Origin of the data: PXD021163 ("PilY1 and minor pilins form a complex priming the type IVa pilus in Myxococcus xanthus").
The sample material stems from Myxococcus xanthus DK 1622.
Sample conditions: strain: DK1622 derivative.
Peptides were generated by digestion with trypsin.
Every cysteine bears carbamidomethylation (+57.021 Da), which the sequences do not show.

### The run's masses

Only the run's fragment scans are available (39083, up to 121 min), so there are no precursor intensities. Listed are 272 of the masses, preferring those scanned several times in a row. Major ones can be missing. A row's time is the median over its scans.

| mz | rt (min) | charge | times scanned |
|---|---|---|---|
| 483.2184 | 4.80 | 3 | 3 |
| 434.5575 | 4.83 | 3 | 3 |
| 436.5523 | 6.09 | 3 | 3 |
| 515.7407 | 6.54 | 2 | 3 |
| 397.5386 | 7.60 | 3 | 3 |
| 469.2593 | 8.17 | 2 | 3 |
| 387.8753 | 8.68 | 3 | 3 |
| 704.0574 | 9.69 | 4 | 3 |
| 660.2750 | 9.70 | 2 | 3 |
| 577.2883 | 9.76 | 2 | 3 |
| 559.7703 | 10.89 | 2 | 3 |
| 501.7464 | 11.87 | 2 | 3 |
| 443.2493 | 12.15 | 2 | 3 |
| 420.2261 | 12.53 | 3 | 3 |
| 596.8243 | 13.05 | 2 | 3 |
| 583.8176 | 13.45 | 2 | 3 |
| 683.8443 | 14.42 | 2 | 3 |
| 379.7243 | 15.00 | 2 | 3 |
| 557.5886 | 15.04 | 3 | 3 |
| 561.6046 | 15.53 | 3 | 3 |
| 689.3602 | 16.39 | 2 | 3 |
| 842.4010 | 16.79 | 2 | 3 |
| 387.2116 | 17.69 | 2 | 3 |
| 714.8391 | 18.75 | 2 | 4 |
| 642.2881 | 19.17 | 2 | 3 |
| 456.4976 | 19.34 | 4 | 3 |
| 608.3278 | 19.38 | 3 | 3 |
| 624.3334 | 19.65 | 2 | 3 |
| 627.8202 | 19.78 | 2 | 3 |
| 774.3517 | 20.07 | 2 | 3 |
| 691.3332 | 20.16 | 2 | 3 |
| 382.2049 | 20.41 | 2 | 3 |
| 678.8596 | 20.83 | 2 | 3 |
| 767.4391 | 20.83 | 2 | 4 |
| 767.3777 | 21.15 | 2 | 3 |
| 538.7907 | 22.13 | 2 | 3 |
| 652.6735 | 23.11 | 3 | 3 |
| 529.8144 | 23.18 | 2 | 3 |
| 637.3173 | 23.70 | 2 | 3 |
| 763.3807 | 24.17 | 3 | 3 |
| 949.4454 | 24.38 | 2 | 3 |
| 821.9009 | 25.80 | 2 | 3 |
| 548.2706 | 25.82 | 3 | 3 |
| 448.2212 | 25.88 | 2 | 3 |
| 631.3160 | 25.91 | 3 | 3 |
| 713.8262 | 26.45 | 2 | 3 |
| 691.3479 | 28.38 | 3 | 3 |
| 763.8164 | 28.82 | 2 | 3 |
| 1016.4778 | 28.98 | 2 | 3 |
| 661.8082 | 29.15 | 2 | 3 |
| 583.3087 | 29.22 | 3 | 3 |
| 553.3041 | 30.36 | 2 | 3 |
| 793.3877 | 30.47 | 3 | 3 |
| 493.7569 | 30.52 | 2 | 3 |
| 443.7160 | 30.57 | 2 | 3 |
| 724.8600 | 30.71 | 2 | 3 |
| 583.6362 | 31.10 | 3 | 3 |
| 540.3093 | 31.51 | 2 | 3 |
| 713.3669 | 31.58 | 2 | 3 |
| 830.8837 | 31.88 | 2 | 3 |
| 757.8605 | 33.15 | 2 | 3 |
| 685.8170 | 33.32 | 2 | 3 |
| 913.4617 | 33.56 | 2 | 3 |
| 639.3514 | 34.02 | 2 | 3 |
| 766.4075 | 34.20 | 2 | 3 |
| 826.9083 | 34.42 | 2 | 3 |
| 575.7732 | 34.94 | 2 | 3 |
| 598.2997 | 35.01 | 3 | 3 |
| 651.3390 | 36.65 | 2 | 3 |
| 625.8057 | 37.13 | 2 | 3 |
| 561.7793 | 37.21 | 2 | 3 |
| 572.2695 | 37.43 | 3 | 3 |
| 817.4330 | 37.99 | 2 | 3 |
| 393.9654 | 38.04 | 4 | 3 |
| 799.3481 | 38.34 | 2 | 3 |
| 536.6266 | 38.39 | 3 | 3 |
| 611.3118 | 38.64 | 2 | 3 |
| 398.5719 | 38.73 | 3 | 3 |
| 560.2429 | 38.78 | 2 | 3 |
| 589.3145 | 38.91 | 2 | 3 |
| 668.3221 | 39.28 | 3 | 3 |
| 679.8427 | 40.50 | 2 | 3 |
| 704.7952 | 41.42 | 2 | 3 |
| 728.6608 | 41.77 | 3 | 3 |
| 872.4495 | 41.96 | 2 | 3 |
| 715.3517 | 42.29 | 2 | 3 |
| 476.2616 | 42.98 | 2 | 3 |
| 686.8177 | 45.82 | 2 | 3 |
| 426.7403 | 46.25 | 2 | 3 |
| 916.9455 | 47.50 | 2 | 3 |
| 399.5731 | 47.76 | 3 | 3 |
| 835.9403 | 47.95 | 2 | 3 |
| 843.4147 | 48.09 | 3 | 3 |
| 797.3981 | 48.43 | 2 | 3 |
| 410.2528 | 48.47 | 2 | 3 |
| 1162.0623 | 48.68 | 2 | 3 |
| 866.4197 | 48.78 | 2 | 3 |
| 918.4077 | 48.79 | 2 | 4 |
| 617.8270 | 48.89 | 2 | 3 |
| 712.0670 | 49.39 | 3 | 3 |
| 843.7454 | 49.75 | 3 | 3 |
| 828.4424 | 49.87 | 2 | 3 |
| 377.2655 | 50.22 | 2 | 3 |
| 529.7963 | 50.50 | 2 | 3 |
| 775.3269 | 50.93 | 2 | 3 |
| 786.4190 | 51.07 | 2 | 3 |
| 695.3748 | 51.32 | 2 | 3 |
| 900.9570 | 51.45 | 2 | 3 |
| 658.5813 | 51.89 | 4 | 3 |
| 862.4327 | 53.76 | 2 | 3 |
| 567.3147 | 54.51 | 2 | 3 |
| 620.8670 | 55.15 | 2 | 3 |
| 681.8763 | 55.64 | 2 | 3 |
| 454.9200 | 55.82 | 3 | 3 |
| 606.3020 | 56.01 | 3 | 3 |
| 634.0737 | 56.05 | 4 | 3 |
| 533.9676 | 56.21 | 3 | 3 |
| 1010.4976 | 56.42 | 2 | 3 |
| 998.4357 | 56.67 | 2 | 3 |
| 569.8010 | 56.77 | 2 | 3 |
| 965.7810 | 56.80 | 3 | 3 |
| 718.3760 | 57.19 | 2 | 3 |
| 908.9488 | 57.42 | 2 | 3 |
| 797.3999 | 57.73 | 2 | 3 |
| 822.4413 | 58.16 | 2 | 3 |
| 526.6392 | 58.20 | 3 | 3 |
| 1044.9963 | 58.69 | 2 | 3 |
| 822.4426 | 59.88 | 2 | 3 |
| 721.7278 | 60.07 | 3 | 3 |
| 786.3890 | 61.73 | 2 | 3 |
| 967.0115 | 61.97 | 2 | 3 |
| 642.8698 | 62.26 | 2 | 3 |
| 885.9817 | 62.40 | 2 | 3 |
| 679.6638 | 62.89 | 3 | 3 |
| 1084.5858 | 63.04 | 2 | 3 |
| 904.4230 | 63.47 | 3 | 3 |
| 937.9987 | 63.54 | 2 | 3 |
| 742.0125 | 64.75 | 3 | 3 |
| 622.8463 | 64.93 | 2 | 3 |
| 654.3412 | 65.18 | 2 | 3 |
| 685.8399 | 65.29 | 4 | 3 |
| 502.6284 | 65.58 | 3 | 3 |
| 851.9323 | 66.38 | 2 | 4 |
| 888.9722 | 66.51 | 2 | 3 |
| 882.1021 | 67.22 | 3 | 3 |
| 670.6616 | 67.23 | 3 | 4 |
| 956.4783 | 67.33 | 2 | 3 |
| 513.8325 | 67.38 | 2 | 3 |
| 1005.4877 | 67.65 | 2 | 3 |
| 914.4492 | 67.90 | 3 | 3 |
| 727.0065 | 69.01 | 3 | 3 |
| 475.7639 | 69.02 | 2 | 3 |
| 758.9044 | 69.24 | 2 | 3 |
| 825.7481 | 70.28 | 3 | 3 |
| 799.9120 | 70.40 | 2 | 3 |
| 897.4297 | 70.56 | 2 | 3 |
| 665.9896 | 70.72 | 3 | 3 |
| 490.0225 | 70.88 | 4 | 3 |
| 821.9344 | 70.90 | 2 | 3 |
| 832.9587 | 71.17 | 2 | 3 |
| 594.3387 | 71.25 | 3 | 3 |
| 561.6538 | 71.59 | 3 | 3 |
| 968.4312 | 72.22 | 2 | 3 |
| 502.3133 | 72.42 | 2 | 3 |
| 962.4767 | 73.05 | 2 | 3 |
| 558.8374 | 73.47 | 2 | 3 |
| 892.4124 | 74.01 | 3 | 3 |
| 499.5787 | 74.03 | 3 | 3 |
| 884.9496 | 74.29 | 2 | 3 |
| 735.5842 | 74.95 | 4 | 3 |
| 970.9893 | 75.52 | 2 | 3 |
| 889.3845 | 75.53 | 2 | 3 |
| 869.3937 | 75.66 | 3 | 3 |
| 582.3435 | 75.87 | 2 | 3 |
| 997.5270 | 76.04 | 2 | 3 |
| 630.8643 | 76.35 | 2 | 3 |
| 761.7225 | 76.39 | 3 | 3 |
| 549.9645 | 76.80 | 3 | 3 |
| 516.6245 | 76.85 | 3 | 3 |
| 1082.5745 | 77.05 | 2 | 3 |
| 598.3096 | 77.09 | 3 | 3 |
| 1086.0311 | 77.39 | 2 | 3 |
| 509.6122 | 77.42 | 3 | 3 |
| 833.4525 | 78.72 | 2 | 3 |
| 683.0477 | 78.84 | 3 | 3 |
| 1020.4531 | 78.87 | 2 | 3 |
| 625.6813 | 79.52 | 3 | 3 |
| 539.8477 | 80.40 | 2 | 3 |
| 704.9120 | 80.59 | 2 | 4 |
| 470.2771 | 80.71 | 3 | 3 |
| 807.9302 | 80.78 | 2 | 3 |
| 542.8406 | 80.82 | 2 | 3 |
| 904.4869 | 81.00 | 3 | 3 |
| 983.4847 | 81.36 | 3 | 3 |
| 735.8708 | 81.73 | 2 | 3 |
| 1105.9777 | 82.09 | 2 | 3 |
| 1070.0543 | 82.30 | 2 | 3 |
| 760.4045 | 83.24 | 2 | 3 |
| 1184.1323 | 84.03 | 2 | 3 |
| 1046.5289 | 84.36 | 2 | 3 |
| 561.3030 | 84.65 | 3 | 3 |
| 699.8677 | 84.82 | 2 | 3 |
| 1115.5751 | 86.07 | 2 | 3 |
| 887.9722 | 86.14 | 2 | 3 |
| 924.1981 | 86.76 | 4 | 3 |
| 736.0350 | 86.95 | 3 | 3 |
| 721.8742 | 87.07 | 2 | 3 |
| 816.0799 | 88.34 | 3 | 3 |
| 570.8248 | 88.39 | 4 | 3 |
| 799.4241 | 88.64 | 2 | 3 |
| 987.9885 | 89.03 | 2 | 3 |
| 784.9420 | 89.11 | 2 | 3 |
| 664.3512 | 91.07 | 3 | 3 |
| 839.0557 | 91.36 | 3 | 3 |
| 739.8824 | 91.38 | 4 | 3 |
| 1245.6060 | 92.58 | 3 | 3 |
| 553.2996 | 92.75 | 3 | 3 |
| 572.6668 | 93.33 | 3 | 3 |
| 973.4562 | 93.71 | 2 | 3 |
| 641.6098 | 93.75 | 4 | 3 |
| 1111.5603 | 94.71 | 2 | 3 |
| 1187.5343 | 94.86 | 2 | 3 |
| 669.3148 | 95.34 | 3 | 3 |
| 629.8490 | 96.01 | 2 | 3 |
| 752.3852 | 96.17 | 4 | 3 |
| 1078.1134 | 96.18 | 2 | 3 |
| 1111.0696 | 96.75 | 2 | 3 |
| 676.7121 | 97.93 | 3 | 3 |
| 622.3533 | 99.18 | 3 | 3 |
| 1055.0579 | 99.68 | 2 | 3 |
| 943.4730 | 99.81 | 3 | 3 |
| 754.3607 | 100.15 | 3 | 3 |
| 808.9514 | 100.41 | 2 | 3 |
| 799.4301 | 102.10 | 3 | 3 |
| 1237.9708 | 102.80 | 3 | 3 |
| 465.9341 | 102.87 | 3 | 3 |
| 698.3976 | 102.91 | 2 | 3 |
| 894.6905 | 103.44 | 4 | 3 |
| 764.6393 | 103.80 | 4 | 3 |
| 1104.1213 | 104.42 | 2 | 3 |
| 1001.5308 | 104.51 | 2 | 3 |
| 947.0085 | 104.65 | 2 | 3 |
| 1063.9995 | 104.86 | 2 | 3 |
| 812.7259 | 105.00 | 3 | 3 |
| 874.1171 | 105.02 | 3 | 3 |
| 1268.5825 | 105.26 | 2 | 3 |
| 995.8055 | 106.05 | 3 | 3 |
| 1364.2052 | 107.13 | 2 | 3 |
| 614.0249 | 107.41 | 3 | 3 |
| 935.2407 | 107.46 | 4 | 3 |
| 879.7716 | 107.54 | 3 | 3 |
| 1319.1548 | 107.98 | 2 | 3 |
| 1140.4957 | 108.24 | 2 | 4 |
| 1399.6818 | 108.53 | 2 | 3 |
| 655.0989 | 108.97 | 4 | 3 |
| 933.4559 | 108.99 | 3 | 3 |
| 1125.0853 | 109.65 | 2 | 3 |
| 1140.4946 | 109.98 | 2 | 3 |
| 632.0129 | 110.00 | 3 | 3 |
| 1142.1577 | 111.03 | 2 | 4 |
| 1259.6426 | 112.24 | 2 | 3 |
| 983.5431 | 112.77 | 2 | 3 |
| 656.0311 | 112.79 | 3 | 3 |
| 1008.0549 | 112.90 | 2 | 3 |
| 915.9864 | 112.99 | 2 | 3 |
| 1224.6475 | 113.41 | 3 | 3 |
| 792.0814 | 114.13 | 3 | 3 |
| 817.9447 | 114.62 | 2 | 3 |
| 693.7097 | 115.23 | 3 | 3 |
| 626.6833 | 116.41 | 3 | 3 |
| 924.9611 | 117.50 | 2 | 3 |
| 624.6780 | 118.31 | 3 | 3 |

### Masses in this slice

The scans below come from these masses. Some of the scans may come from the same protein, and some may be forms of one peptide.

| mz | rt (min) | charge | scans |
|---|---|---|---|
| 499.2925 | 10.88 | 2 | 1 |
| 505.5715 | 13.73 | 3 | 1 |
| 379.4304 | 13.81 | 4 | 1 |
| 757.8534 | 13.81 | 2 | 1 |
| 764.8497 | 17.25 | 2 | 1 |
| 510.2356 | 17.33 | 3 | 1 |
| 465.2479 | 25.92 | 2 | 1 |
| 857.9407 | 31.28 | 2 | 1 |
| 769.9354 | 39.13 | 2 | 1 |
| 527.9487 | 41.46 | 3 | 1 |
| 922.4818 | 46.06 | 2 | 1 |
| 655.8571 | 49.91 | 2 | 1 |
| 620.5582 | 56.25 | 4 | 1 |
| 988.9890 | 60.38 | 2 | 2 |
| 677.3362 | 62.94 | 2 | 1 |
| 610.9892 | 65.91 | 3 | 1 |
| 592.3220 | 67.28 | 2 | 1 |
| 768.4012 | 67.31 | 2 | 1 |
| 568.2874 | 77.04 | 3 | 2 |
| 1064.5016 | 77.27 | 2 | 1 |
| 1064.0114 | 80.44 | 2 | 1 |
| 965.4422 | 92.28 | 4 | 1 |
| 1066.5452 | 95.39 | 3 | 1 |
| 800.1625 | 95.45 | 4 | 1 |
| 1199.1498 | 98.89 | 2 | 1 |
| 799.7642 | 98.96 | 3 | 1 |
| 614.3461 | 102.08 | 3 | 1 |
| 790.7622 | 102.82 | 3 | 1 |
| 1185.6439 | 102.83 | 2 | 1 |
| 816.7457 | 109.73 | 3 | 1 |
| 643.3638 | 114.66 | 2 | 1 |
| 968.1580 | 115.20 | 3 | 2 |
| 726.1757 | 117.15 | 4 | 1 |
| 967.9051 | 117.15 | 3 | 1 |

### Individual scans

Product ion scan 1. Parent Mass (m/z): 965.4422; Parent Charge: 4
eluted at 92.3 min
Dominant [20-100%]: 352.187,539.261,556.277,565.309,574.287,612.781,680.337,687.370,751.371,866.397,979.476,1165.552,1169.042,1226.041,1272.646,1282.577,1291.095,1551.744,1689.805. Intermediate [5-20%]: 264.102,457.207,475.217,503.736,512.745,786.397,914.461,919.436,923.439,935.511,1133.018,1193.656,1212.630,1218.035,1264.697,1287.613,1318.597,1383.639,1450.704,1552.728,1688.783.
Peaks accounted for:
mz,ion
565.309,y4
680.337,y5
751.371,y6
866.397,y7
979.476,y8
1165.552,y10
1450.704,y13
1551.744,y14
1688.783,y15
1133.018,y19 2+
1226.041,y21 2+
1282.577,y22 2+
923.439,b8
512.745,b9 2+
612.781,b11 2+
503.736,b9-H2O 2+
539.261,b10-H2O 2+
Likeliest peptide: GYYKNPEATAEAIDAENWFHTGDIGELDADNYLR, very likely, 90%

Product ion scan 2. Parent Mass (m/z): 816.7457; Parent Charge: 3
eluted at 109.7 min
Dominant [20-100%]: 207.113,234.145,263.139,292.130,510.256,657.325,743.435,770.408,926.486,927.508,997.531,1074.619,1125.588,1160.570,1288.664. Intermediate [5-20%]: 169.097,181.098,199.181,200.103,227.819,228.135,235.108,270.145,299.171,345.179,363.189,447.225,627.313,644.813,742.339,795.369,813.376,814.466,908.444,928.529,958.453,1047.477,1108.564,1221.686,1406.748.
Peaks accounted for:
mz,ion
234.145,y2
363.189,y3
510.256,y4
657.325,y5
770.408,y6
926.486,y8
997.531,y9
1125.588,y10
1288.664,y11
235.108,b2
1047.477,b11
1160.570,b12
345.179,y3-H2O
1108.564,y10-NH3
207.113,a2
169.097,PA internal
200.103,QA internal
228.135,AGV internal
270.145,PAT internal
292.130,YQ internal
Likeliest peptide: AYPATTAGQDALYQAGVLFFESK, near certain, 99%
Probable co-eluting peptide: LLGGAFFLAPGILSEK (2+, m/z 816.97): y7 743.435, y8 814.466, y10 1074.619, y11 1221.686

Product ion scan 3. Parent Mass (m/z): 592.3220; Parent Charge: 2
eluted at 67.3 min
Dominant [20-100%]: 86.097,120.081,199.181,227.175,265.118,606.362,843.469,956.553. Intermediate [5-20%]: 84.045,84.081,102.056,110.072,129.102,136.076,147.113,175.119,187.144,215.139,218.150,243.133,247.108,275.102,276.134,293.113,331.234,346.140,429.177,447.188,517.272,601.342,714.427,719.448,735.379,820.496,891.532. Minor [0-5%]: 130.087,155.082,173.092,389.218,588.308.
Peaks accounted for:
mz,ion
147.113,y1
218.150,y2
331.234,y3
606.362,y6
719.448,y7
820.496,y8
891.532,y9
293.113,b2
129.102,y1-H2O
130.087,y1-NH3
275.102,b2-H2O
346.140,b3-H2O
447.188,b4-H2O
102.056,a1
265.118,a2
155.082,AT-H2O internal
173.092,AT internal
187.144,TL-CO internal
215.139,TL internal
276.134,GFA internal
389.218,LGFA internal
84.045,imm. E-H2O
84.081,imm. K-NH3
86.097,imm. L/I
120.081,imm. F
136.076,imm. Y
Likeliest peptide: EYATLGFALAK, near certain, 99%
Probable co-eluting peptide: ILLEINQAIR (2+, m/z 591.87): y1 175.119, b2 227.175, y5 601.342, y6 714.427, y7 843.469, y8 956.553

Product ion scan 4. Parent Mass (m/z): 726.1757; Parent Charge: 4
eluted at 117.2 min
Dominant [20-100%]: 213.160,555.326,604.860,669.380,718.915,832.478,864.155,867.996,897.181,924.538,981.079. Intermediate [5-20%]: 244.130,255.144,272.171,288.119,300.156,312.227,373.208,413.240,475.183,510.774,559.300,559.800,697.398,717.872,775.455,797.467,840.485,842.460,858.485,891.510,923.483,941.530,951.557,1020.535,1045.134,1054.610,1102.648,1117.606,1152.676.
Peaks accounted for:
mz,ion
272.171,y2
555.326,y5
951.557,y9
604.860,y11 2+
669.380,y12 2+
718.915,y13 2+
775.455,y14 2+
832.478,y15 2+
867.996,y16 2+
924.538,y17 2+
981.079,y18 2+
1045.134,y19 2+
1102.648,y20 2+
797.467,y22 3+
840.485,y23 3+
864.155,y24 3+
897.181,y25 3+
213.160,b2
312.227,b3
941.530,b9
1054.610,b10
255.144,y2-NH3
244.130,DK internal
288.119,AES internal
300.156,VAE internal
Likeliest peptide: LVVAESVDKLLANLVETRPSVLPSVPR, near certain, 99%

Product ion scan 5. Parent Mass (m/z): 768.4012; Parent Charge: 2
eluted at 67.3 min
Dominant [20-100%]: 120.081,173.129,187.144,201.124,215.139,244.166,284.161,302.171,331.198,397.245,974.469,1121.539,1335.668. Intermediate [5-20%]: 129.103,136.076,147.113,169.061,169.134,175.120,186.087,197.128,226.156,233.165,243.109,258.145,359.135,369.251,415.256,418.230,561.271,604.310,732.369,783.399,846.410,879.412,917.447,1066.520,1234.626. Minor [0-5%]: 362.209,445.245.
Peaks accounted for:
mz,ion
147.113,y1
244.166,y2
331.198,y3
418.230,y4
604.310,y5
732.369,y6
846.410,y7
917.447,y8
974.469,y9
1121.539,y10
561.271,y10 2+
1234.626,y11
1335.668,y12
201.124,b2
302.171,b3
415.256,b4
129.103,y1-H2O
226.156,y2-H2O
284.161,b3-H2O
397.245,b4-H2O
173.129,a2
186.087,AN internal
187.144,TL-CO internal
197.128,TL-H2O internal
215.139,TL internal
243.109,NQ internal
362.209,TLF internal
120.081,imm. F
Likeliest peptide: TVTLFGANQWSSPK, very likely, 90%

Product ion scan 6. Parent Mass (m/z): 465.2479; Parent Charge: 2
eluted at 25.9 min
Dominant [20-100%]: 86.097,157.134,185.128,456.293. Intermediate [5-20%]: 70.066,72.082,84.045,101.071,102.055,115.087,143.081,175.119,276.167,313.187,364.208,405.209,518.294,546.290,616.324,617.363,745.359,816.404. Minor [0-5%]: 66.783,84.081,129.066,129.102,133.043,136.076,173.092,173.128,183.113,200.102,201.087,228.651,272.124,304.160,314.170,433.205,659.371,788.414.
Peaks accounted for:
mz,ion
175.119,y1
456.293,y4
228.651,y4 2+
616.324,y5
745.359,y6
816.404,y7
185.128,b2
314.170,b3
157.134,a2
173.092,AE-CO internal
201.087,AE internal
70.066,imm. P
84.045,imm. E-H2O
86.097,imm. L/I
102.055,imm. E
133.043,imm. C(cam)
Likeliest peptide: LAECPALR, near certain, 99%
Probable co-eluting peptide: LAQVIETR (2+, m/z 465.27): y2 276.167, b3 313.187, y3 405.209, y4 518.294, y5 617.363

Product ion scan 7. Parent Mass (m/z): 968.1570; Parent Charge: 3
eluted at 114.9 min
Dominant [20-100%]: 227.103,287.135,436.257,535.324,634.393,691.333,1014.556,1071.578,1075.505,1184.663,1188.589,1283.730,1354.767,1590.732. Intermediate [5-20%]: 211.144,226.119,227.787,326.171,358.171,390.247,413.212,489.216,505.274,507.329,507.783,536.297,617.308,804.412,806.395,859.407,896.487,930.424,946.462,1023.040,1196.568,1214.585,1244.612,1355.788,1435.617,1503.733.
Peaks accounted for:
mz,ion
390.247,y3
505.274,y4
691.333,y6
804.412,y7
1014.556,y9
507.783,y9 2+
1071.578,y10
536.297,y10 2+
1184.663,y11
1283.730,y12
1354.767,y13
287.135,b3
358.171,b4
489.216,b5
859.407,b8
930.424,b9
1435.617,b14
211.144,PL internal
Likeliest peptide: TGQAMEQLAFDDGAIAVLGPLLADDSKR, near certain, 99%

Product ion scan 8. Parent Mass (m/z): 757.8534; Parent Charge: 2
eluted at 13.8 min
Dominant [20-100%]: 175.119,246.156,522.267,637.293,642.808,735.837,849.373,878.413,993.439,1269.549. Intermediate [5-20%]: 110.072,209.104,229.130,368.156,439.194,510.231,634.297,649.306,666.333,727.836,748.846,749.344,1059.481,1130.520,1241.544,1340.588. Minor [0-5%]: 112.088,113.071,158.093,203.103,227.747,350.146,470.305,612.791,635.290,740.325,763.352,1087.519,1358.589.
Peaks accounted for:
mz,ion
175.119,y1
246.156,y2
522.267,y4
637.293,y5
849.373,y7
642.808,y11 2+
368.156,b3
439.194,b4
510.231,b5
666.333,b6
878.413,b8
993.439,b9
1269.549,b11
1340.588,b12
158.093,y1-NH3
229.130,y2-NH3
1059.481,y9-NH3
1130.520,y10-NH3
634.297,y11-NH3 2+
350.146,b3-H2O
649.306,b6-NH3
203.103,a2
748.846,precursor-H2O 2+
749.344,precursor-NH3 2+
209.104,HA internal
110.072,imm. H
112.088,imm. R-NH3
Likeliest peptide: TEHAARPDDFEAR, near certain, 99%

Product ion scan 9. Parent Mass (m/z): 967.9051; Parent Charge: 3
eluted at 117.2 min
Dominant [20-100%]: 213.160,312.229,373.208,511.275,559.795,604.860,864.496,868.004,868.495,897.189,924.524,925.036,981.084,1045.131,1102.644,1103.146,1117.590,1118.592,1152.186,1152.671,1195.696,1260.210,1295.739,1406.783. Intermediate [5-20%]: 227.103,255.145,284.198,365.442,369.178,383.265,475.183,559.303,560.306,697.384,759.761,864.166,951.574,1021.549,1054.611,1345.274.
Same neutral mass as scan 4, at another charge and at about the same time. Recurring here: that scan's b10, y9, y11 2+, y16 2+, y17 2+, y18 2+, y19 2+ and y20 2+.
Peaks accounted for:
mz,ion
951.574,y9
604.860,y11 2+
868.004,y16 2+
924.524,y17 2+
981.084,y18 2+
1045.131,y19 2+
1102.644,y20 2+
1152.186,y21 2+
1195.696,y22 2+
1260.210,y23 2+
1295.739,y24 2+
1345.274,y25 2+
213.160,b2
312.229,b3
383.265,b4
1054.611,b10
255.145,y2-NH3
1103.146,y20 2+ M+1
Likeliest peptide: LVVAESVDKLLANLVETRPSVLPSVPR, very likely, 90%

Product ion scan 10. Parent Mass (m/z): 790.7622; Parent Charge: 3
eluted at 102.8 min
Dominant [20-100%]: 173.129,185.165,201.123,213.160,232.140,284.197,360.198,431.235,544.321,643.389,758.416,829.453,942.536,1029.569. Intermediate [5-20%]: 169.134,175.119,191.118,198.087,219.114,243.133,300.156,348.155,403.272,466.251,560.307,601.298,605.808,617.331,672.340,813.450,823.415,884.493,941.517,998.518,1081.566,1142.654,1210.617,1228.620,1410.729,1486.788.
Peaks accounted for:
mz,ion
175.119,y1
232.140,y2
360.198,y3
431.235,y4
544.321,y5
643.389,y6
758.416,y7
829.453,y8
942.536,y9
1029.569,y10
1142.654,y11
1486.788,y15
213.160,b2
284.197,b3
560.307,b5
617.331,b6
813.450,b8
884.493,b9
941.517,b10
1228.620,b13
1081.566,b12-H2O
1210.617,b13-H2O
1410.729,b15-H2O
185.165,a2
173.129,LS-CO internal
191.118,AF-CO internal
201.123,LS internal
219.114,AF internal
243.133,EL internal
300.156,LAD internal
348.155,AFE internal
Likeliest peptide: IVAFEGPVAGGTELSLADVIAQGR, near certain, 99%

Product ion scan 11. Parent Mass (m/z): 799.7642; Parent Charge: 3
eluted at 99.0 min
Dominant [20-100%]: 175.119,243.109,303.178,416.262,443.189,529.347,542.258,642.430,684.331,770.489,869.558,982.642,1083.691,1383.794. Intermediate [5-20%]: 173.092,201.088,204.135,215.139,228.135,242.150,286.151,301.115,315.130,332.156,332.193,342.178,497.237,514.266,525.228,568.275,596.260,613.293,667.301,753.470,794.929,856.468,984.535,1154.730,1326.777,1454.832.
Peaks accounted for:
mz,ion
175.119,y1
303.178,y2
416.262,y3
529.347,y4
642.430,y5
770.489,y6
869.558,y7
982.642,y8
1083.691,y9
1154.730,y10
1326.777,y12
1383.794,y13
1454.832,y14
201.088,b2
315.130,b3
443.189,b4
542.258,b5
613.293,b6
684.331,b7
286.151,y2-NH3
525.228,b5-NH3
667.301,b7-NH3
173.092,a2
514.266,a5
215.139,TL internal
228.135,QV internal
242.150,QL internal
243.109,NQ internal
301.115,AGGD internal
342.178,NQV internal
Likeliest peptide: AENQVAASATAGGDATLVQLLIQR, near certain, 99%

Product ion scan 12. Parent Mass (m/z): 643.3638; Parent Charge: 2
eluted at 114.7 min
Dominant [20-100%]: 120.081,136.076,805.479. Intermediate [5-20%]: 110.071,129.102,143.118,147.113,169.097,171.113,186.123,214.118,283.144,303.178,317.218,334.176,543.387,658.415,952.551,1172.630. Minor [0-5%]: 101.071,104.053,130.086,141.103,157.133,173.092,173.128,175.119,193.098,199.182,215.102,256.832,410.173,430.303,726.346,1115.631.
Peaks accounted for:
mz,ion
147.113,y1
317.218,y3
430.303,y4
543.387,y5
658.415,y6
805.479,y7
952.551,y8
1172.630,y10
171.113,b2
334.176,b3
129.102,y1-H2O
130.086,y1-NH3
143.118,a2
410.173,FFD internal
120.081,imm. F
136.076,imm. Y
Likeliest peptide: IGYFFDLLGLK, near certain, 99%

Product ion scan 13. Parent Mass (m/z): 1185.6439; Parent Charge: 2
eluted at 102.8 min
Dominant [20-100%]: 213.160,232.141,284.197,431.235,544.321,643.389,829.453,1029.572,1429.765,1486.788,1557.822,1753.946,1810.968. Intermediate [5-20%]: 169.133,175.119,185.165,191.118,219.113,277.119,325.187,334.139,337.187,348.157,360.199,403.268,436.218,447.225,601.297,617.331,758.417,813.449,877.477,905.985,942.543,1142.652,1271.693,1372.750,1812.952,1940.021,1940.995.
The same neutral mass as scan 10, at another charge and at about the same time. Recurring here: scan 10's y5, y6, y7, y8, y9, y10, y11 and y15.
Peaks accounted for:
mz,ion
175.119,y1
232.141,y2
360.199,y3
431.235,y4
544.321,y5
643.389,y6
758.417,y7
829.453,y8
942.543,y9
1029.572,y10
1142.652,y11
1271.693,y12
1372.750,y13
1429.765,y14
1486.788,y15
1557.822,y16
1753.946,y18
877.477,y18 2+
1810.968,y19
905.985,y19 2+
213.160,b2
284.197,b3
617.331,b6
813.449,b8
185.165,a2
191.118,AF-CO internal
219.113,AF internal
277.119,FE internal
325.187,GPVA internal
334.139,FEG internal
348.157,AFE internal
447.225,VAFE internal
Likeliest peptide: IVAFEGPVAGGTELSLADVIAQGR, very likely, 90%

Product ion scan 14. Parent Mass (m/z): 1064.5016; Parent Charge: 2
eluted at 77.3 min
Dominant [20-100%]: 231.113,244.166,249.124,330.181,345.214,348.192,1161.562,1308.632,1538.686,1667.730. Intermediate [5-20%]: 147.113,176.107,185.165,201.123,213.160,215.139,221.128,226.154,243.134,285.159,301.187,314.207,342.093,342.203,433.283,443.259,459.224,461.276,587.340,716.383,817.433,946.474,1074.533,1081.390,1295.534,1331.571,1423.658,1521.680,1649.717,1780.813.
Peaks accounted for:
mz,ion
147.113,y1
244.166,y2
345.214,y3
587.340,y5
716.383,y6
817.433,y7
946.474,y8
1074.533,y9
1161.562,y10
1308.632,y11
1423.658,y12
1538.686,y13
1667.730,y14
1780.813,y15
249.124,b2
348.192,b3
461.276,b4
226.154,y2-H2O
1649.717,y14-H2O
231.113,b2-H2O
330.181,b3-H2O
221.128,a2
433.283,a4
185.165,VL-CO internal
201.123,TV internal
213.160,VL internal
215.139,LT internal
243.134,LE internal
314.207,TVL internal
342.203,VLE internal
Likeliest peptide: FTVLEN[+0.9840]DFSQETEELTPK, near certain, 99%

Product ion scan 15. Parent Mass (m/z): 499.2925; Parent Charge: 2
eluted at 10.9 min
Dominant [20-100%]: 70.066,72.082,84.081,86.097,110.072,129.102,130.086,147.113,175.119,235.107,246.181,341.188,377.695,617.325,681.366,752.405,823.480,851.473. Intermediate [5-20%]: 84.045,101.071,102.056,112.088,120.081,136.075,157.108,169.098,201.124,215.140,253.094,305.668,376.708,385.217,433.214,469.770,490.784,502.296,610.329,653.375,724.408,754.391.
Peaks accounted for:
mz,ion
147.113,y1
246.181,y2
610.329,b5
305.668,b5 2+
681.366,b6
341.188,b6 2+
752.405,b7
376.708,b7 2+
851.473,b8
129.102,y1-H2O
130.086,y1-NH3
653.375,a6
724.408,a7
823.480,a8
490.784,precursor-NH3 2+
70.066,imm. P
72.082,imm. V
84.045,imm. E-H2O
84.081,imm. K-NH3
101.071,imm. Q
102.056,imm. E
112.088,imm. R-NH3
Likeliest peptide: RPEVQAAVK, near certain, 99%

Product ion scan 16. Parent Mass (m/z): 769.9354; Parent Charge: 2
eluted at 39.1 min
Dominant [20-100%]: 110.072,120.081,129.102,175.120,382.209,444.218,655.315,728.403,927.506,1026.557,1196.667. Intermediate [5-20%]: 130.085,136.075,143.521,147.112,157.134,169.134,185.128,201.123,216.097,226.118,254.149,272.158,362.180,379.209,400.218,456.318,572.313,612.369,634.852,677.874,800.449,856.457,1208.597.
Peaks accounted for:
mz,ion
175.120,y1
444.218,y4
572.313,y5
728.403,y7
856.457,y8
927.506,y9
1026.557,y10
1196.667,y12
677.874,y14 2+
185.128,b2
272.158,b3
400.218,b5
612.369,b7
254.149,b3-H2O
382.209,b5-H2O
157.134,a2
201.123,LS internal
216.097,SAG internal
Likeliest peptide: ALSAGLVAQGVKPGDR, near certain, 99%

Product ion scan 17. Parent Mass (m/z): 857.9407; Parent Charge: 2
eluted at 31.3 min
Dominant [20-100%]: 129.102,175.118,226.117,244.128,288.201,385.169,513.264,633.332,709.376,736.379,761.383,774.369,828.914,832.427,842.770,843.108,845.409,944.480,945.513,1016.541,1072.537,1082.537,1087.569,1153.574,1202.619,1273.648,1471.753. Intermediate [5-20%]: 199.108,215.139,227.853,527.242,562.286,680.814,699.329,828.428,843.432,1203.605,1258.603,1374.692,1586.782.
Peaks accounted for:
mz,ion
175.118,y1
562.286,y5
633.332,y6
761.383,y7
832.427,y8
945.513,y9
1016.541,y10
1087.569,y11
1202.619,y12
1273.648,y13
1374.692,y14
1471.753,y15
736.379,y15 2+
1586.782,y16
244.128,b2
513.264,b5
699.329,b7
1082.537,b11
1153.574,b12
226.117,b2-H2O
199.108,PT internal
385.169,DPTA internal
527.242,PTADAA internal
Likeliest peptide: KDPTADAALAQASQTAR, near certain, 99%
Probable co-eluting peptide: LTDQGEQVAGGELNER (2+, m/z 858.41): b2 215.139, y7 774.369, y8 845.409, y9 944.480, y10 1072.537, y12 1258.603

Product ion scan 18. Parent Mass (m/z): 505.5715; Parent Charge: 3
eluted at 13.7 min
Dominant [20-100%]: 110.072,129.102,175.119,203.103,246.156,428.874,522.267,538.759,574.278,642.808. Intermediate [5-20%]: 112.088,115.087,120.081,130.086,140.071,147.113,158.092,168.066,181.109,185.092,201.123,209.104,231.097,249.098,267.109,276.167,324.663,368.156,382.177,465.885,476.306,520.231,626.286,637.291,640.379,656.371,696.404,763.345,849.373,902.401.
Same neutral mass as scan 8, in a different charge state and at about the same time. Shared peaks include scan 8's b3, y1, y2, y4, y5, y7 and y11 2+.
Peaks accounted for:
mz,ion
175.119,y1
246.156,y2
522.267,y4
637.291,y5
849.373,y7
538.759,y9 2+
574.278,y10 2+
642.808,y11 2+
428.874,y11 3+
231.097,b2
368.156,b3
158.092,y1-NH3
324.663,b6-H2O 2+
203.103,a2
181.109,HA-CO internal
209.104,HA internal
249.098,EH-H2O internal
267.109,EH internal
110.072,imm. H
112.088,imm. R-NH3
120.081,imm. F
Likeliest peptide: TEHAARPDDFEAR, near certain, 99%

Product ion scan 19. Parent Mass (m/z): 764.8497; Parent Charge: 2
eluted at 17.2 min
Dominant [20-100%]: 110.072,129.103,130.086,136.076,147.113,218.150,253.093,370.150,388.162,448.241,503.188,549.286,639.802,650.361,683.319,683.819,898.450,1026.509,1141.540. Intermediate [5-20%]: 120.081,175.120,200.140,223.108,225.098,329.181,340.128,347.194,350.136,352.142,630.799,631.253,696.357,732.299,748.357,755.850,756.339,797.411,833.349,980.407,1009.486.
Peaks accounted for:
mz,ion
147.113,y1
218.150,y2
347.194,y3
448.241,y4
549.286,y5
696.357,y6
797.411,y7
898.450,y8
1026.509,y9
1141.540,y10
639.802,y11 2+
683.319,y12 2+
388.162,b3
503.188,b4
631.253,b5
732.299,b6
833.349,b7
980.407,b8
129.103,y1-H2O
130.086,y1-NH3
200.140,y2-H2O
329.181,y3-H2O
1009.486,y9-NH3
630.799,y11-H2O 2+
370.150,b3-H2O
223.108,a2
755.850,precursor-H2O 2+
756.339,precursor-NH3 2+
225.098,SH internal
253.093,HD internal
340.128,SHD internal
110.072,imm. H
120.081,imm. F
136.076,imm. Y
683.819,y12 2+ M+1
Likeliest peptide: YSHDQTTFTTEAK, near certain, 99%

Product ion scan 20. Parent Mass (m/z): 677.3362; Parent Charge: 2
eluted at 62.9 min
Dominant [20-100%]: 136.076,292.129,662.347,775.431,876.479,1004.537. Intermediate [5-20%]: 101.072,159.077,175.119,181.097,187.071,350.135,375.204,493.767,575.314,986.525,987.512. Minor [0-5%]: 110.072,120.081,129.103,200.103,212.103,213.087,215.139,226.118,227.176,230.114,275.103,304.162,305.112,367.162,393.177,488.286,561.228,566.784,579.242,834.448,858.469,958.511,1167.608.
Peaks accounted for:
mz,ion
175.119,y1
304.162,y2
488.286,y4
575.314,y5
662.347,y6
775.431,y7
876.479,y8
1004.537,y9
1167.608,y10
187.071,b2
350.135,b3
579.242,b5
858.469,y8-H2O
986.525,y9-H2O
987.512,y9-NH3
493.767,y9-H2O 2+
561.228,b5-H2O
159.077,a2
212.103,QT-H2O internal
215.139,TL internal
230.114,QT internal
292.129,YQ internal
393.177,YQT internal
101.072,imm. Q
136.076,imm. Y
Likeliest peptide: DAYQTLSSLAER, near certain, 99%

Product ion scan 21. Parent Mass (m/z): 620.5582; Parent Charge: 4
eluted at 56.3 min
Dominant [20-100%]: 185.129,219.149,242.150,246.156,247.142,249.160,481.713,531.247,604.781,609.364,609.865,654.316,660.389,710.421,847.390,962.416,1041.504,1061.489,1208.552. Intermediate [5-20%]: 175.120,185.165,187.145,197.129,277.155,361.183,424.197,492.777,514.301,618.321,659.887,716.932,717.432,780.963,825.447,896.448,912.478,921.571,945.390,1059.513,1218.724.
Peaks accounted for:
mz,ion
175.120,y1
246.156,y2
361.183,y3
618.321,y5
847.390,y7
424.197,y7 2+
962.416,y8
481.713,y8 2+
1061.489,y9
531.247,y9 2+
1208.552,y10
604.781,y10 2+
654.316,y11 2+
277.155,b2
1059.513,b9
945.390,y8-NH3
1041.504,b9-H2O
249.160,a2
219.149,VF-CO internal
247.142,VF internal
Likeliest peptide: YILNHSETTLVFVDNDEKDAR, near certain, 99%

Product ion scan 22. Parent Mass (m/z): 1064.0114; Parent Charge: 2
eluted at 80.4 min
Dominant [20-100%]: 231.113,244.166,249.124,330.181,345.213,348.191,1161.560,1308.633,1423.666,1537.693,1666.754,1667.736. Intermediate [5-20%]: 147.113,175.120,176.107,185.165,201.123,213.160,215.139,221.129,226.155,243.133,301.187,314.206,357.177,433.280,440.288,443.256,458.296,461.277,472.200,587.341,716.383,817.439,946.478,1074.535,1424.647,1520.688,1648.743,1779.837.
Relative to scan 14, this peptide measures about 0.98 Da lighter. Shared peaks include scan 14's y5, y6, y7, y8, y9, y10, y11 and y12. Shifted by that mass: that scan's y13 to 1537.693, y14 to 1666.754, y15 to 1779.837.
Peaks accounted for:
mz,ion
147.113,y1
244.166,y2
345.213,y3
458.296,y4
587.341,y5
716.383,y6
817.439,y7
946.478,y8
1074.535,y9
1161.560,y10
1308.633,y11
1423.666,y12
1537.693,y13
1666.754,y14
1779.837,y15
249.124,b2
348.191,b3
461.277,b4
226.155,y2-H2O
440.288,y4-H2O
1520.688,y13-NH3
1648.743,y14-H2O
231.113,b2-H2O
330.181,b3-H2O
221.129,a2
433.280,a4
185.165,VL-CO internal
201.123,TV internal
213.160,VL internal
215.139,LT internal
243.133,LE internal
314.206,TVL internal
357.177,LEN internal
Likeliest peptide: FTVLENDFSQETEELTPK, near certain, 99%

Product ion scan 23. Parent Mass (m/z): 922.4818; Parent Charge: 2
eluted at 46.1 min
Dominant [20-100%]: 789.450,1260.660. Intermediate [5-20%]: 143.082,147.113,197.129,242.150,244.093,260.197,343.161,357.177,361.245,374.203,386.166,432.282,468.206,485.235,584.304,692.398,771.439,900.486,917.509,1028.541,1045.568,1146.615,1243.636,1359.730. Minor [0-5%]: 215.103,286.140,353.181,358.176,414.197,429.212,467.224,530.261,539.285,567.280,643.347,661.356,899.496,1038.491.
Peaks accounted for:
mz,ion
147.113,y1
260.197,y2
361.245,y3
432.282,y4
692.398,y6
789.450,y7
917.509,y8
1045.568,y9
1146.615,y10
1260.660,y11
1359.730,y12
143.082,b2
242.150,b3
357.177,b4
485.235,b5
584.304,b6
771.439,y7-H2O
899.496,y8-H2O
900.486,y8-NH3
1028.541,y9-NH3
1243.636,y11-NH3
467.224,b5-H2O
468.206,b5-NH3
567.280,b6-NH3
1038.491,b10-NH3
215.103,VD internal
244.093,DQ internal
286.140,AVD internal
343.161,VDQ internal
358.176,PPY internal
414.197,AVDQ internal
429.212,PPYA internal
530.261,PPYAT internal
643.347,PPYATL internal
Likeliest peptide: AAVDQVNTQQPPYATLK, near certain, 99%

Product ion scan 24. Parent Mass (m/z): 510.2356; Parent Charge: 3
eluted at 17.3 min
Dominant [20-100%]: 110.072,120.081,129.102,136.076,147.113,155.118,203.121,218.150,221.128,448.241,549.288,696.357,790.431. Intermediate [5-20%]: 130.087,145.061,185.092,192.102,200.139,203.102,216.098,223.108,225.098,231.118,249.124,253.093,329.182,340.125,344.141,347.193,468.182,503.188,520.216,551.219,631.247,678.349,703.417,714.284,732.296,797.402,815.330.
The same neutral mass as scan 19, at another charge and at about the same time. Recurring here: scan 19's b6, y1, y2, y3, y4, y5, y6 and y7.
Peaks accounted for:
mz,ion
147.113,y1
218.150,y2
347.193,y3
448.241,y4
549.288,y5
696.357,y6
797.402,y7
503.188,b4
631.247,b5
732.296,b6
129.102,y1-H2O
130.087,y1-NH3
200.139,y2-H2O
329.182,y3-H2O
678.349,y6-H2O
714.284,b6-H2O
815.330,b7-H2O
223.108,a2
185.092,TT-H2O internal
203.102,TT internal
221.128,TF-CO internal
225.098,SH internal
249.124,TF internal
253.093,HD internal
340.125,SHD internal
468.182,SHDQ internal
110.072,imm. H
120.081,imm. F
136.076,imm. Y
Likeliest peptide: YSHDQTTFTTEAK, near certain, 99%

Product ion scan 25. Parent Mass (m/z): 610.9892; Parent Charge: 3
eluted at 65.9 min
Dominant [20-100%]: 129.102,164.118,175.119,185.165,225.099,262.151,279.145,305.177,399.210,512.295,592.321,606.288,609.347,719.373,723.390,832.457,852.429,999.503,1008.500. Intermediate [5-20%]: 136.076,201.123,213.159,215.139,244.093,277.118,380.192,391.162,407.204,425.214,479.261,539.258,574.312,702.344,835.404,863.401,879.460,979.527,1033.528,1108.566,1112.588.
Peaks accounted for:
mz,ion
175.119,y1
262.151,y2
399.210,y3
512.295,y4
609.347,y5
305.177,y5 2+
723.390,y6
852.429,y7
999.503,y8
1112.588,y9
606.288,b5
719.373,b6
832.457,b7
979.527,b8
1108.566,b9
592.321,y5-NH3
835.404,y7-NH3
702.344,b6-NH3
225.099,HS internal
244.093,NE internal
277.118,FE internal
391.162,FNE internal
Likeliest peptide: KSFNELLFENPLHSR, near certain, 99%

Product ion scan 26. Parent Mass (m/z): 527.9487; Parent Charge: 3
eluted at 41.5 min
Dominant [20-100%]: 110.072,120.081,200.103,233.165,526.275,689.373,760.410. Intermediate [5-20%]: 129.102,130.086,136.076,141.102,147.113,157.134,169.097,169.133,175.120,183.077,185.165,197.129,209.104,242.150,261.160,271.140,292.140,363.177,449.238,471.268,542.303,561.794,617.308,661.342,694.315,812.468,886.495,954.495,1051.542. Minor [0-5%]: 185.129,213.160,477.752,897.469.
Peaks accounted for:
mz,ion
175.120,y1
471.268,y4
542.303,y5
689.373,y6
760.410,y7
897.469,y8
449.238,y8 2+
954.495,y9
477.752,y9 2+
1051.542,y10
526.275,y10 2+
561.794,y11 2+
661.342,y13 2+
261.160,b2
617.308,y12-NH3 2+
233.165,a2
141.102,AP-CO internal
157.134,LA-CO internal
169.097,AP internal
185.129,LA internal
200.103,AQ internal
209.104,HA internal
271.140,AQA internal
292.140,PGH internal
363.177,APGH internal
110.072,imm. H
120.081,imm. F
Likeliest peptide: FLAQAPGHAFAPQAR, near certain, 99%

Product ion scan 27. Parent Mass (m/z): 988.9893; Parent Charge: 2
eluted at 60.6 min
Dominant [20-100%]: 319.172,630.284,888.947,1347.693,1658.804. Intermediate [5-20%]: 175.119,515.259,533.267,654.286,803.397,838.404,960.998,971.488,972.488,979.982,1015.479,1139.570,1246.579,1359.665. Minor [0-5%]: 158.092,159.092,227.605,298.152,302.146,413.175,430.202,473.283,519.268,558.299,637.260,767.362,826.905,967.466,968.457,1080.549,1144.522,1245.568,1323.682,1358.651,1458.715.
Peaks accounted for:
mz,ion
175.119,y1
319.172,y3
654.286,y6
767.362,y7
838.404,y8
1347.693,y13
888.947,y17 2+
515.259,b5
630.284,b6
1139.570,b11
1323.682,b13
1658.804,b16
158.092,y1-NH3
302.146,y3-NH3
637.260,y6-NH3
979.982,precursor-H2O 2+
430.202,TGRD internal
Likeliest peptide: AETGRDPGLLEAIGYDSGR, near certain, 99%
Probable co-eluting peptide: WGGSMVLTEPDAGSDVGAAR (2+, m/z 988.46): y5 473.283, y9 803.397, y11 1015.479, y12 1144.522, y13 1245.568, y14 1358.651

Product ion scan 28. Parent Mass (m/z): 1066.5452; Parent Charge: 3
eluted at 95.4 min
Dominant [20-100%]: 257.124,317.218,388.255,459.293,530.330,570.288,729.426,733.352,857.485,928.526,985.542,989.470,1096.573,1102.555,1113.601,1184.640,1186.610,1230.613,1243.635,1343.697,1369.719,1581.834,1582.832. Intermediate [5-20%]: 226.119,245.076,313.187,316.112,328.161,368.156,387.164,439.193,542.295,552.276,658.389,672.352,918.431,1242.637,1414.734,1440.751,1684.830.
Peaks accounted for:
mz,ion
317.218,y3
388.255,y4
459.293,y5
530.330,y6
658.389,y7
729.426,y8
857.485,y9
928.526,y10
985.542,y11
1113.601,y12
1184.640,y13
1369.719,y15
1440.751,y16
1684.830,y18
570.288,b7
733.352,b8
918.431,b10
989.470,b11
1102.555,b12
1230.613,b13
1343.697,b14
1414.734,b15
1096.573,y12-NH3
439.193,b6-H2O
552.276,b7-H2O
542.295,a7
245.076,DE internal
257.124,GQA internal
313.187,QAL internal
316.112,DEA internal
328.161,QAQ internal
Likeliest peptide: AAEGAGLYGQALQIAVDEAGQAQGAQAQAAAVAK, near certain, 99%

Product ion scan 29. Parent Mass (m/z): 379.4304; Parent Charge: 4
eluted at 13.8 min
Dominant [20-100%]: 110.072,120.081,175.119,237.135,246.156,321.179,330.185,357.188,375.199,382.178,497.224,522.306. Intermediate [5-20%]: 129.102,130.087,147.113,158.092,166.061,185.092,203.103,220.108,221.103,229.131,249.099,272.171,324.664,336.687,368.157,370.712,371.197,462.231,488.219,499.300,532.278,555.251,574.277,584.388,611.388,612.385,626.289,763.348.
Same neutral mass as scan 18, in a different charge state and at about the same time. Shared peaks include that scan's b3, y1, y2 and y10 2+.
Peaks accounted for:
mz,ion
175.119,y1
246.156,y2
375.199,y3
574.277,y10 2+
368.157,b3
497.224,b9 2+
158.092,y1-NH3
229.131,y2-NH3
357.188,y3-H2O
324.664,b6-H2O 2+
488.219,b9-H2O 2+
203.103,a2
110.072,imm. H
120.081,imm. F
Likeliest peptide: TEHAARPDDFEAR, very likely, 90%

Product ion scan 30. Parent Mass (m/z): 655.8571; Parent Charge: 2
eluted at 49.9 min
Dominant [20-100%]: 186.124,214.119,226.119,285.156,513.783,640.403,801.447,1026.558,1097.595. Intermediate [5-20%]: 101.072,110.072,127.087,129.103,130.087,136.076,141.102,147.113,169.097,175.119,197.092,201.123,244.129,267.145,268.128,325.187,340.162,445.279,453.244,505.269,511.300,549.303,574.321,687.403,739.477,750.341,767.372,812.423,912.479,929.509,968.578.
Peaks accounted for:
mz,ion
147.113,y1
445.279,y4
574.321,y5
687.403,y6
801.447,y7
929.509,y8
1026.558,y9
513.783,y9 2+
1097.595,y10
549.303,y10 2+
214.119,b2
285.156,b3
129.103,y1-H2O
130.087,y1-NH3
912.479,y8-NH3
505.269,y9-NH3 2+
197.092,b2-NH3
267.145,b3-H2O
268.128,b3-NH3
186.124,a2
141.102,AP-CO internal
169.097,AP internal
226.119,PQ internal
340.162,PQN internal
453.244,PQNL internal
101.072,imm. Q
Likeliest peptide: NVAPQNLENALK, near certain, 99%

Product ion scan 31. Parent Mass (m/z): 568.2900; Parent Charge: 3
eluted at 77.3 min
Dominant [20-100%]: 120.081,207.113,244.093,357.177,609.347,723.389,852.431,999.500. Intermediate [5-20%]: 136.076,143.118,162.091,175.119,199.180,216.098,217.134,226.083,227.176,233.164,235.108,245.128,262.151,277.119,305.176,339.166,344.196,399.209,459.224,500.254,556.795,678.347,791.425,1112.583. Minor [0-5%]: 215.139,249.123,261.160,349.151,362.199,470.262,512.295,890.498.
Compared with scan 25, this peptide measures about 128.10 Da lighter. The peaks in common include that scan's y3, y4, y5, y5 2+, y6, y7, y8 and y9.
Peaks accounted for:
mz,ion
175.119,y1
262.151,y2
399.209,y3
512.295,y4
609.347,y5
305.176,y5 2+
723.389,y6
362.199,y6 2+
852.431,y7
999.500,y8
500.254,y8 2+
1112.583,y9
556.795,y9 2+
235.108,b2
349.151,b3
207.113,a2
199.180,LL-CO internal
216.098,NE-CO internal
226.083,NE-H2O internal
227.176,LL internal
233.164,LF-CO internal
244.093,NE internal
249.123,FE-CO internal
261.160,LF internal
277.119,FE internal
339.166,NEL-H2O internal
357.177,NEL internal
470.262,NELL internal
120.081,imm. F
Likeliest peptide: SFNELLFENPLHSR, near certain, 99%

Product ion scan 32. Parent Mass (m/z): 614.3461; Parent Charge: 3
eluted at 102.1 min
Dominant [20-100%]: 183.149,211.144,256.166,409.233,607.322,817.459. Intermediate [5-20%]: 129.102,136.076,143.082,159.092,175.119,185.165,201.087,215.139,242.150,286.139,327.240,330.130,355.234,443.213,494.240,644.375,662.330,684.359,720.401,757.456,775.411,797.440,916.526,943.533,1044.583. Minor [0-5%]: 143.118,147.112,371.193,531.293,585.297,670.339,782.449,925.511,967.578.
Peaks accounted for:
mz,ion
175.119,y1
494.240,y4
607.322,y5
720.401,y6
817.459,y7
409.233,y7 2+
916.526,y8
1044.583,y9
143.082,b2
256.166,b3
355.234,b4
684.359,b7
797.440,b8
925.511,b9
327.240,a4
183.149,PL-CO internal
201.087,AE internal
211.144,PL internal
215.139,LT internal
242.150,LQ internal
330.130,AEE internal
371.193,ELQ internal
443.213,AEEL internal
Likeliest peptide: AALVAEELQVPLLTMSR, near certain, 99%

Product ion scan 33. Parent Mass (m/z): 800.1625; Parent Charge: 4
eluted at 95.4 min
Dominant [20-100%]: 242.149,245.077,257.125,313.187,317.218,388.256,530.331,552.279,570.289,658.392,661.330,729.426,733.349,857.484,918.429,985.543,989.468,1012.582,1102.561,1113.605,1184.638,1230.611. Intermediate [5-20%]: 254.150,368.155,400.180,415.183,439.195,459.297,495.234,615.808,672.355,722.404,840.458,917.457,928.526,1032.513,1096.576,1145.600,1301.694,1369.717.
The same neutral mass as scan 28, in a different charge state and at about the same time. Recurring here: scan 28's y7, y8, y9, y10, y11, y12, y13 and y15.
Peaks accounted for:
mz,ion
317.218,y3
388.256,y4
459.297,y5
530.331,y6
658.392,y7
729.426,y8
857.484,y9
928.526,y10
985.543,y11
1113.605,y12
1184.638,y13
1369.717,y15
400.180,b5
570.289,b7
733.349,b8
918.429,b10
989.468,b11
1102.561,b12
1230.611,b13
840.458,y9-NH3
1096.576,y12-NH3
439.195,b6-H2O
552.279,b7-H2O
242.149,LQ internal
245.077,DE internal
257.125,GQA internal
313.187,QAL internal
415.183,AVDE internal
Likeliest peptide: AAEGAGLYGQALQIAVDEAGQAQGAQAQAAAVAK, near certain, 99%

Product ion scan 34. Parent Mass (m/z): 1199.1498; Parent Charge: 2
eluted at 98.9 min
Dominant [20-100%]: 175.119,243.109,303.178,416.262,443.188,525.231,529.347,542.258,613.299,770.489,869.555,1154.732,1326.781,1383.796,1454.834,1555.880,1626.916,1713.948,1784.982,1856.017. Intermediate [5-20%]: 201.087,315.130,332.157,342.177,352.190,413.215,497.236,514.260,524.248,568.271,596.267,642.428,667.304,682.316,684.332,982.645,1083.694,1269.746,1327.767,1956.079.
The same neutral mass as scan 11, in a different charge state and at about the same time. Shared peaks include scan 11's y6, y7, y8, y9, y10, y12, y13 and y14.
Peaks accounted for:
mz,ion
175.119,y1
303.178,y2
416.262,y3
529.347,y4
642.428,y5
770.489,y6
869.555,y7
982.645,y8
1083.694,y9
1154.732,y10
1269.746,y11
1326.781,y12
1383.796,y13
1454.834,y14
1555.880,y15
1626.916,y16
1713.948,y17
1784.982,y18
1856.017,y19
201.087,b2
315.130,b3
443.188,b4
542.258,b5
613.299,b6
684.332,b7
524.248,b5-H2O
525.231,b5-NH3
596.267,b6-NH3
667.304,b7-NH3
514.260,a5
243.109,NQ internal
342.177,NQV internal
413.215,NQVA internal
Likeliest peptide: AENQVAASATAGGDATLVQLLIQR, very likely, 90%

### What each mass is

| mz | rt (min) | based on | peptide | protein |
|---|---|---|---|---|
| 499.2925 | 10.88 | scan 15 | RPEVQAAVK | Long-chain-fatty-acid--CoA ligase (Q1D855) |
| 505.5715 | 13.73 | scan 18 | TEHAARPDDFEAR | Long-chain-fatty-acid--CoA ligase (Q1D855) |
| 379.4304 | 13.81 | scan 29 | TEHAARPDDFEAR | Long-chain-fatty-acid--CoA ligase (Q1D855) |
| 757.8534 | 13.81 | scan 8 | TEHAARPDDFEAR | Long-chain-fatty-acid--CoA ligase (Q1D855) |
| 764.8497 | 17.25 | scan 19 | YSHDQTTFTTEAK | Conserved domain protein (Q1DEA6) |
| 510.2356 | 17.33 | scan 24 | YSHDQTTFTTEAK | Conserved domain protein (Q1DEA6) |
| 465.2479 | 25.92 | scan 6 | LAECPALR | Long-chain-fatty-acid--CoA ligase (Q1D855) |
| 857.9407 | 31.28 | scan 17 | KDPTADAALAQASQTAR | Conserved domain protein (Q1DEA6) |
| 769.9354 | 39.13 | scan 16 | ALSAGLVAQGVKPGDR | Long-chain-fatty-acid--CoA ligase (Q1D855) |
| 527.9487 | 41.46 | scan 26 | FLAQAPGHAFAPQAR | Conserved domain protein (Q1DEA6) |
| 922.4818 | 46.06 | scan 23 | AAVDQVNTQQPPYATLK | Long-chain-fatty-acid--CoA ligase (Q1D855) |
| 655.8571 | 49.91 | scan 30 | NVAPQNLENALK | Long-chain-fatty-acid--CoA ligase (Q1D855) |
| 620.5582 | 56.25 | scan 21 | YILNHSETTLVFVDNDEKDAR | Long-chain-fatty-acid--CoA ligase (Q1D855) |
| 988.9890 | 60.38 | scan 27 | AETGRDPGLLEAIGYDSGR | Conserved domain protein (Q1DEA6) |
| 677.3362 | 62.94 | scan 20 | DAYQTLSSLAER | Conserved domain protein (Q1DEA6) |
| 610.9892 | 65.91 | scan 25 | KSFNELLFENPLHSR | Conserved domain protein (Q1DEA6) |
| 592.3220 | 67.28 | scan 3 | EYATLGFALAK | Long-chain-fatty-acid--CoA ligase (Q1D855) |
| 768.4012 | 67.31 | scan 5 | TVTLFGANQWSSPK | Conserved domain protein (Q1DEA6) |
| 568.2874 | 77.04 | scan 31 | SFNELLFENPLHSR | Conserved domain protein (Q1DEA6) |
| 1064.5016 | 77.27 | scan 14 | FTVLEN[+0.9840]DFSQETEELTPK | Long-chain-fatty-acid--CoA ligase (Q1D855) |
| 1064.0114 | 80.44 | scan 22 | FTVLENDFSQETEELTPK | Long-chain-fatty-acid--CoA ligase (Q1D855) |
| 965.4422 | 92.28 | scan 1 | GYYKNPEATAEAIDAENWFHTGDIGELDADNYLR | Long-chain-fatty-acid--CoA ligase (Q1D855) |
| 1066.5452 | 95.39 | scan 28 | AAEGAGLYGQALQIAVDEAGQAQGAQAQAAAVAK | Conserved domain protein (Q1DEA6) |
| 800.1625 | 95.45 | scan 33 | AAEGAGLYGQALQIAVDEAGQAQGAQAQAAAVAK | Conserved domain protein (Q1DEA6) |
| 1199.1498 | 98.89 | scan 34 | AENQVAASATAGGDATLVQLLIQR | Long-chain-fatty-acid--CoA ligase (Q1D855) |
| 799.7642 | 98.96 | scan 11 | AENQVAASATAGGDATLVQLLIQR | Long-chain-fatty-acid--CoA ligase (Q1D855) |
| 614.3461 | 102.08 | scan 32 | AALVAEELQVPLLTMSR | Conserved domain protein (Q1DEA6) |
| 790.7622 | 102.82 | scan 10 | IVAFEGPVAGGTELSLADVIAQGR | Long-chain-fatty-acid--CoA ligase (Q1D855) |
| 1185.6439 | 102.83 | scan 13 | IVAFEGPVAGGTELSLADVIAQGR | Long-chain-fatty-acid--CoA ligase (Q1D855) |
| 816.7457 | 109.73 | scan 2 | AYPATTAGQDALYQAGVLFFESK | Conserved domain protein (Q1DEA6) |
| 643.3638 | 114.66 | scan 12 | IGYFFDLLGLK | Long-chain-fatty-acid--CoA ligase (Q1D855) |
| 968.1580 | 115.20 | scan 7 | TGQAMEQLAFDDGAIAVLGPLLADDSKR | Conserved domain protein (Q1DEA6) |
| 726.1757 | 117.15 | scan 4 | LVVAESVDKLLANLVETRPSVLPSVPR | Long-chain-fatty-acid--CoA ligase (Q1D855) |
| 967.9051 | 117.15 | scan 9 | LVVAESVDKLLANLVETRPSVLPSVPR | Long-chain-fatty-acid--CoA ligase (Q1D855) |

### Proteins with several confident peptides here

- Scans 1, 3, 4, 6, 8, 9, 10, 11, 12, 13, 14, 15, 16, 18, 21, 22, 23, 29, 30 and 34: 14 peptides of Long-chain-fatty-acid--CoA ligase (MXAN_2959, Q1D855). These scans cover residues 3-26, 57-72, 111-131, 143-150, 152-188, 264-290, 333-343, 376-386, 440-473, 489-500, 549-574 and 576-593 of its 620 residues.
- Scans 2, 5, 7, 17, 19, 20, 24, 25, 26, 27, 28, 31, 32 and 33: 12 peptides of Conserved domain protein (MXAN_0751, Q1DEA6). These scans cover residues 59-75, 93-115, 122-136, 156-167, 183-216, 271-285, 346-390, 462-474, 570-583 and 630-648 of its 726 residues.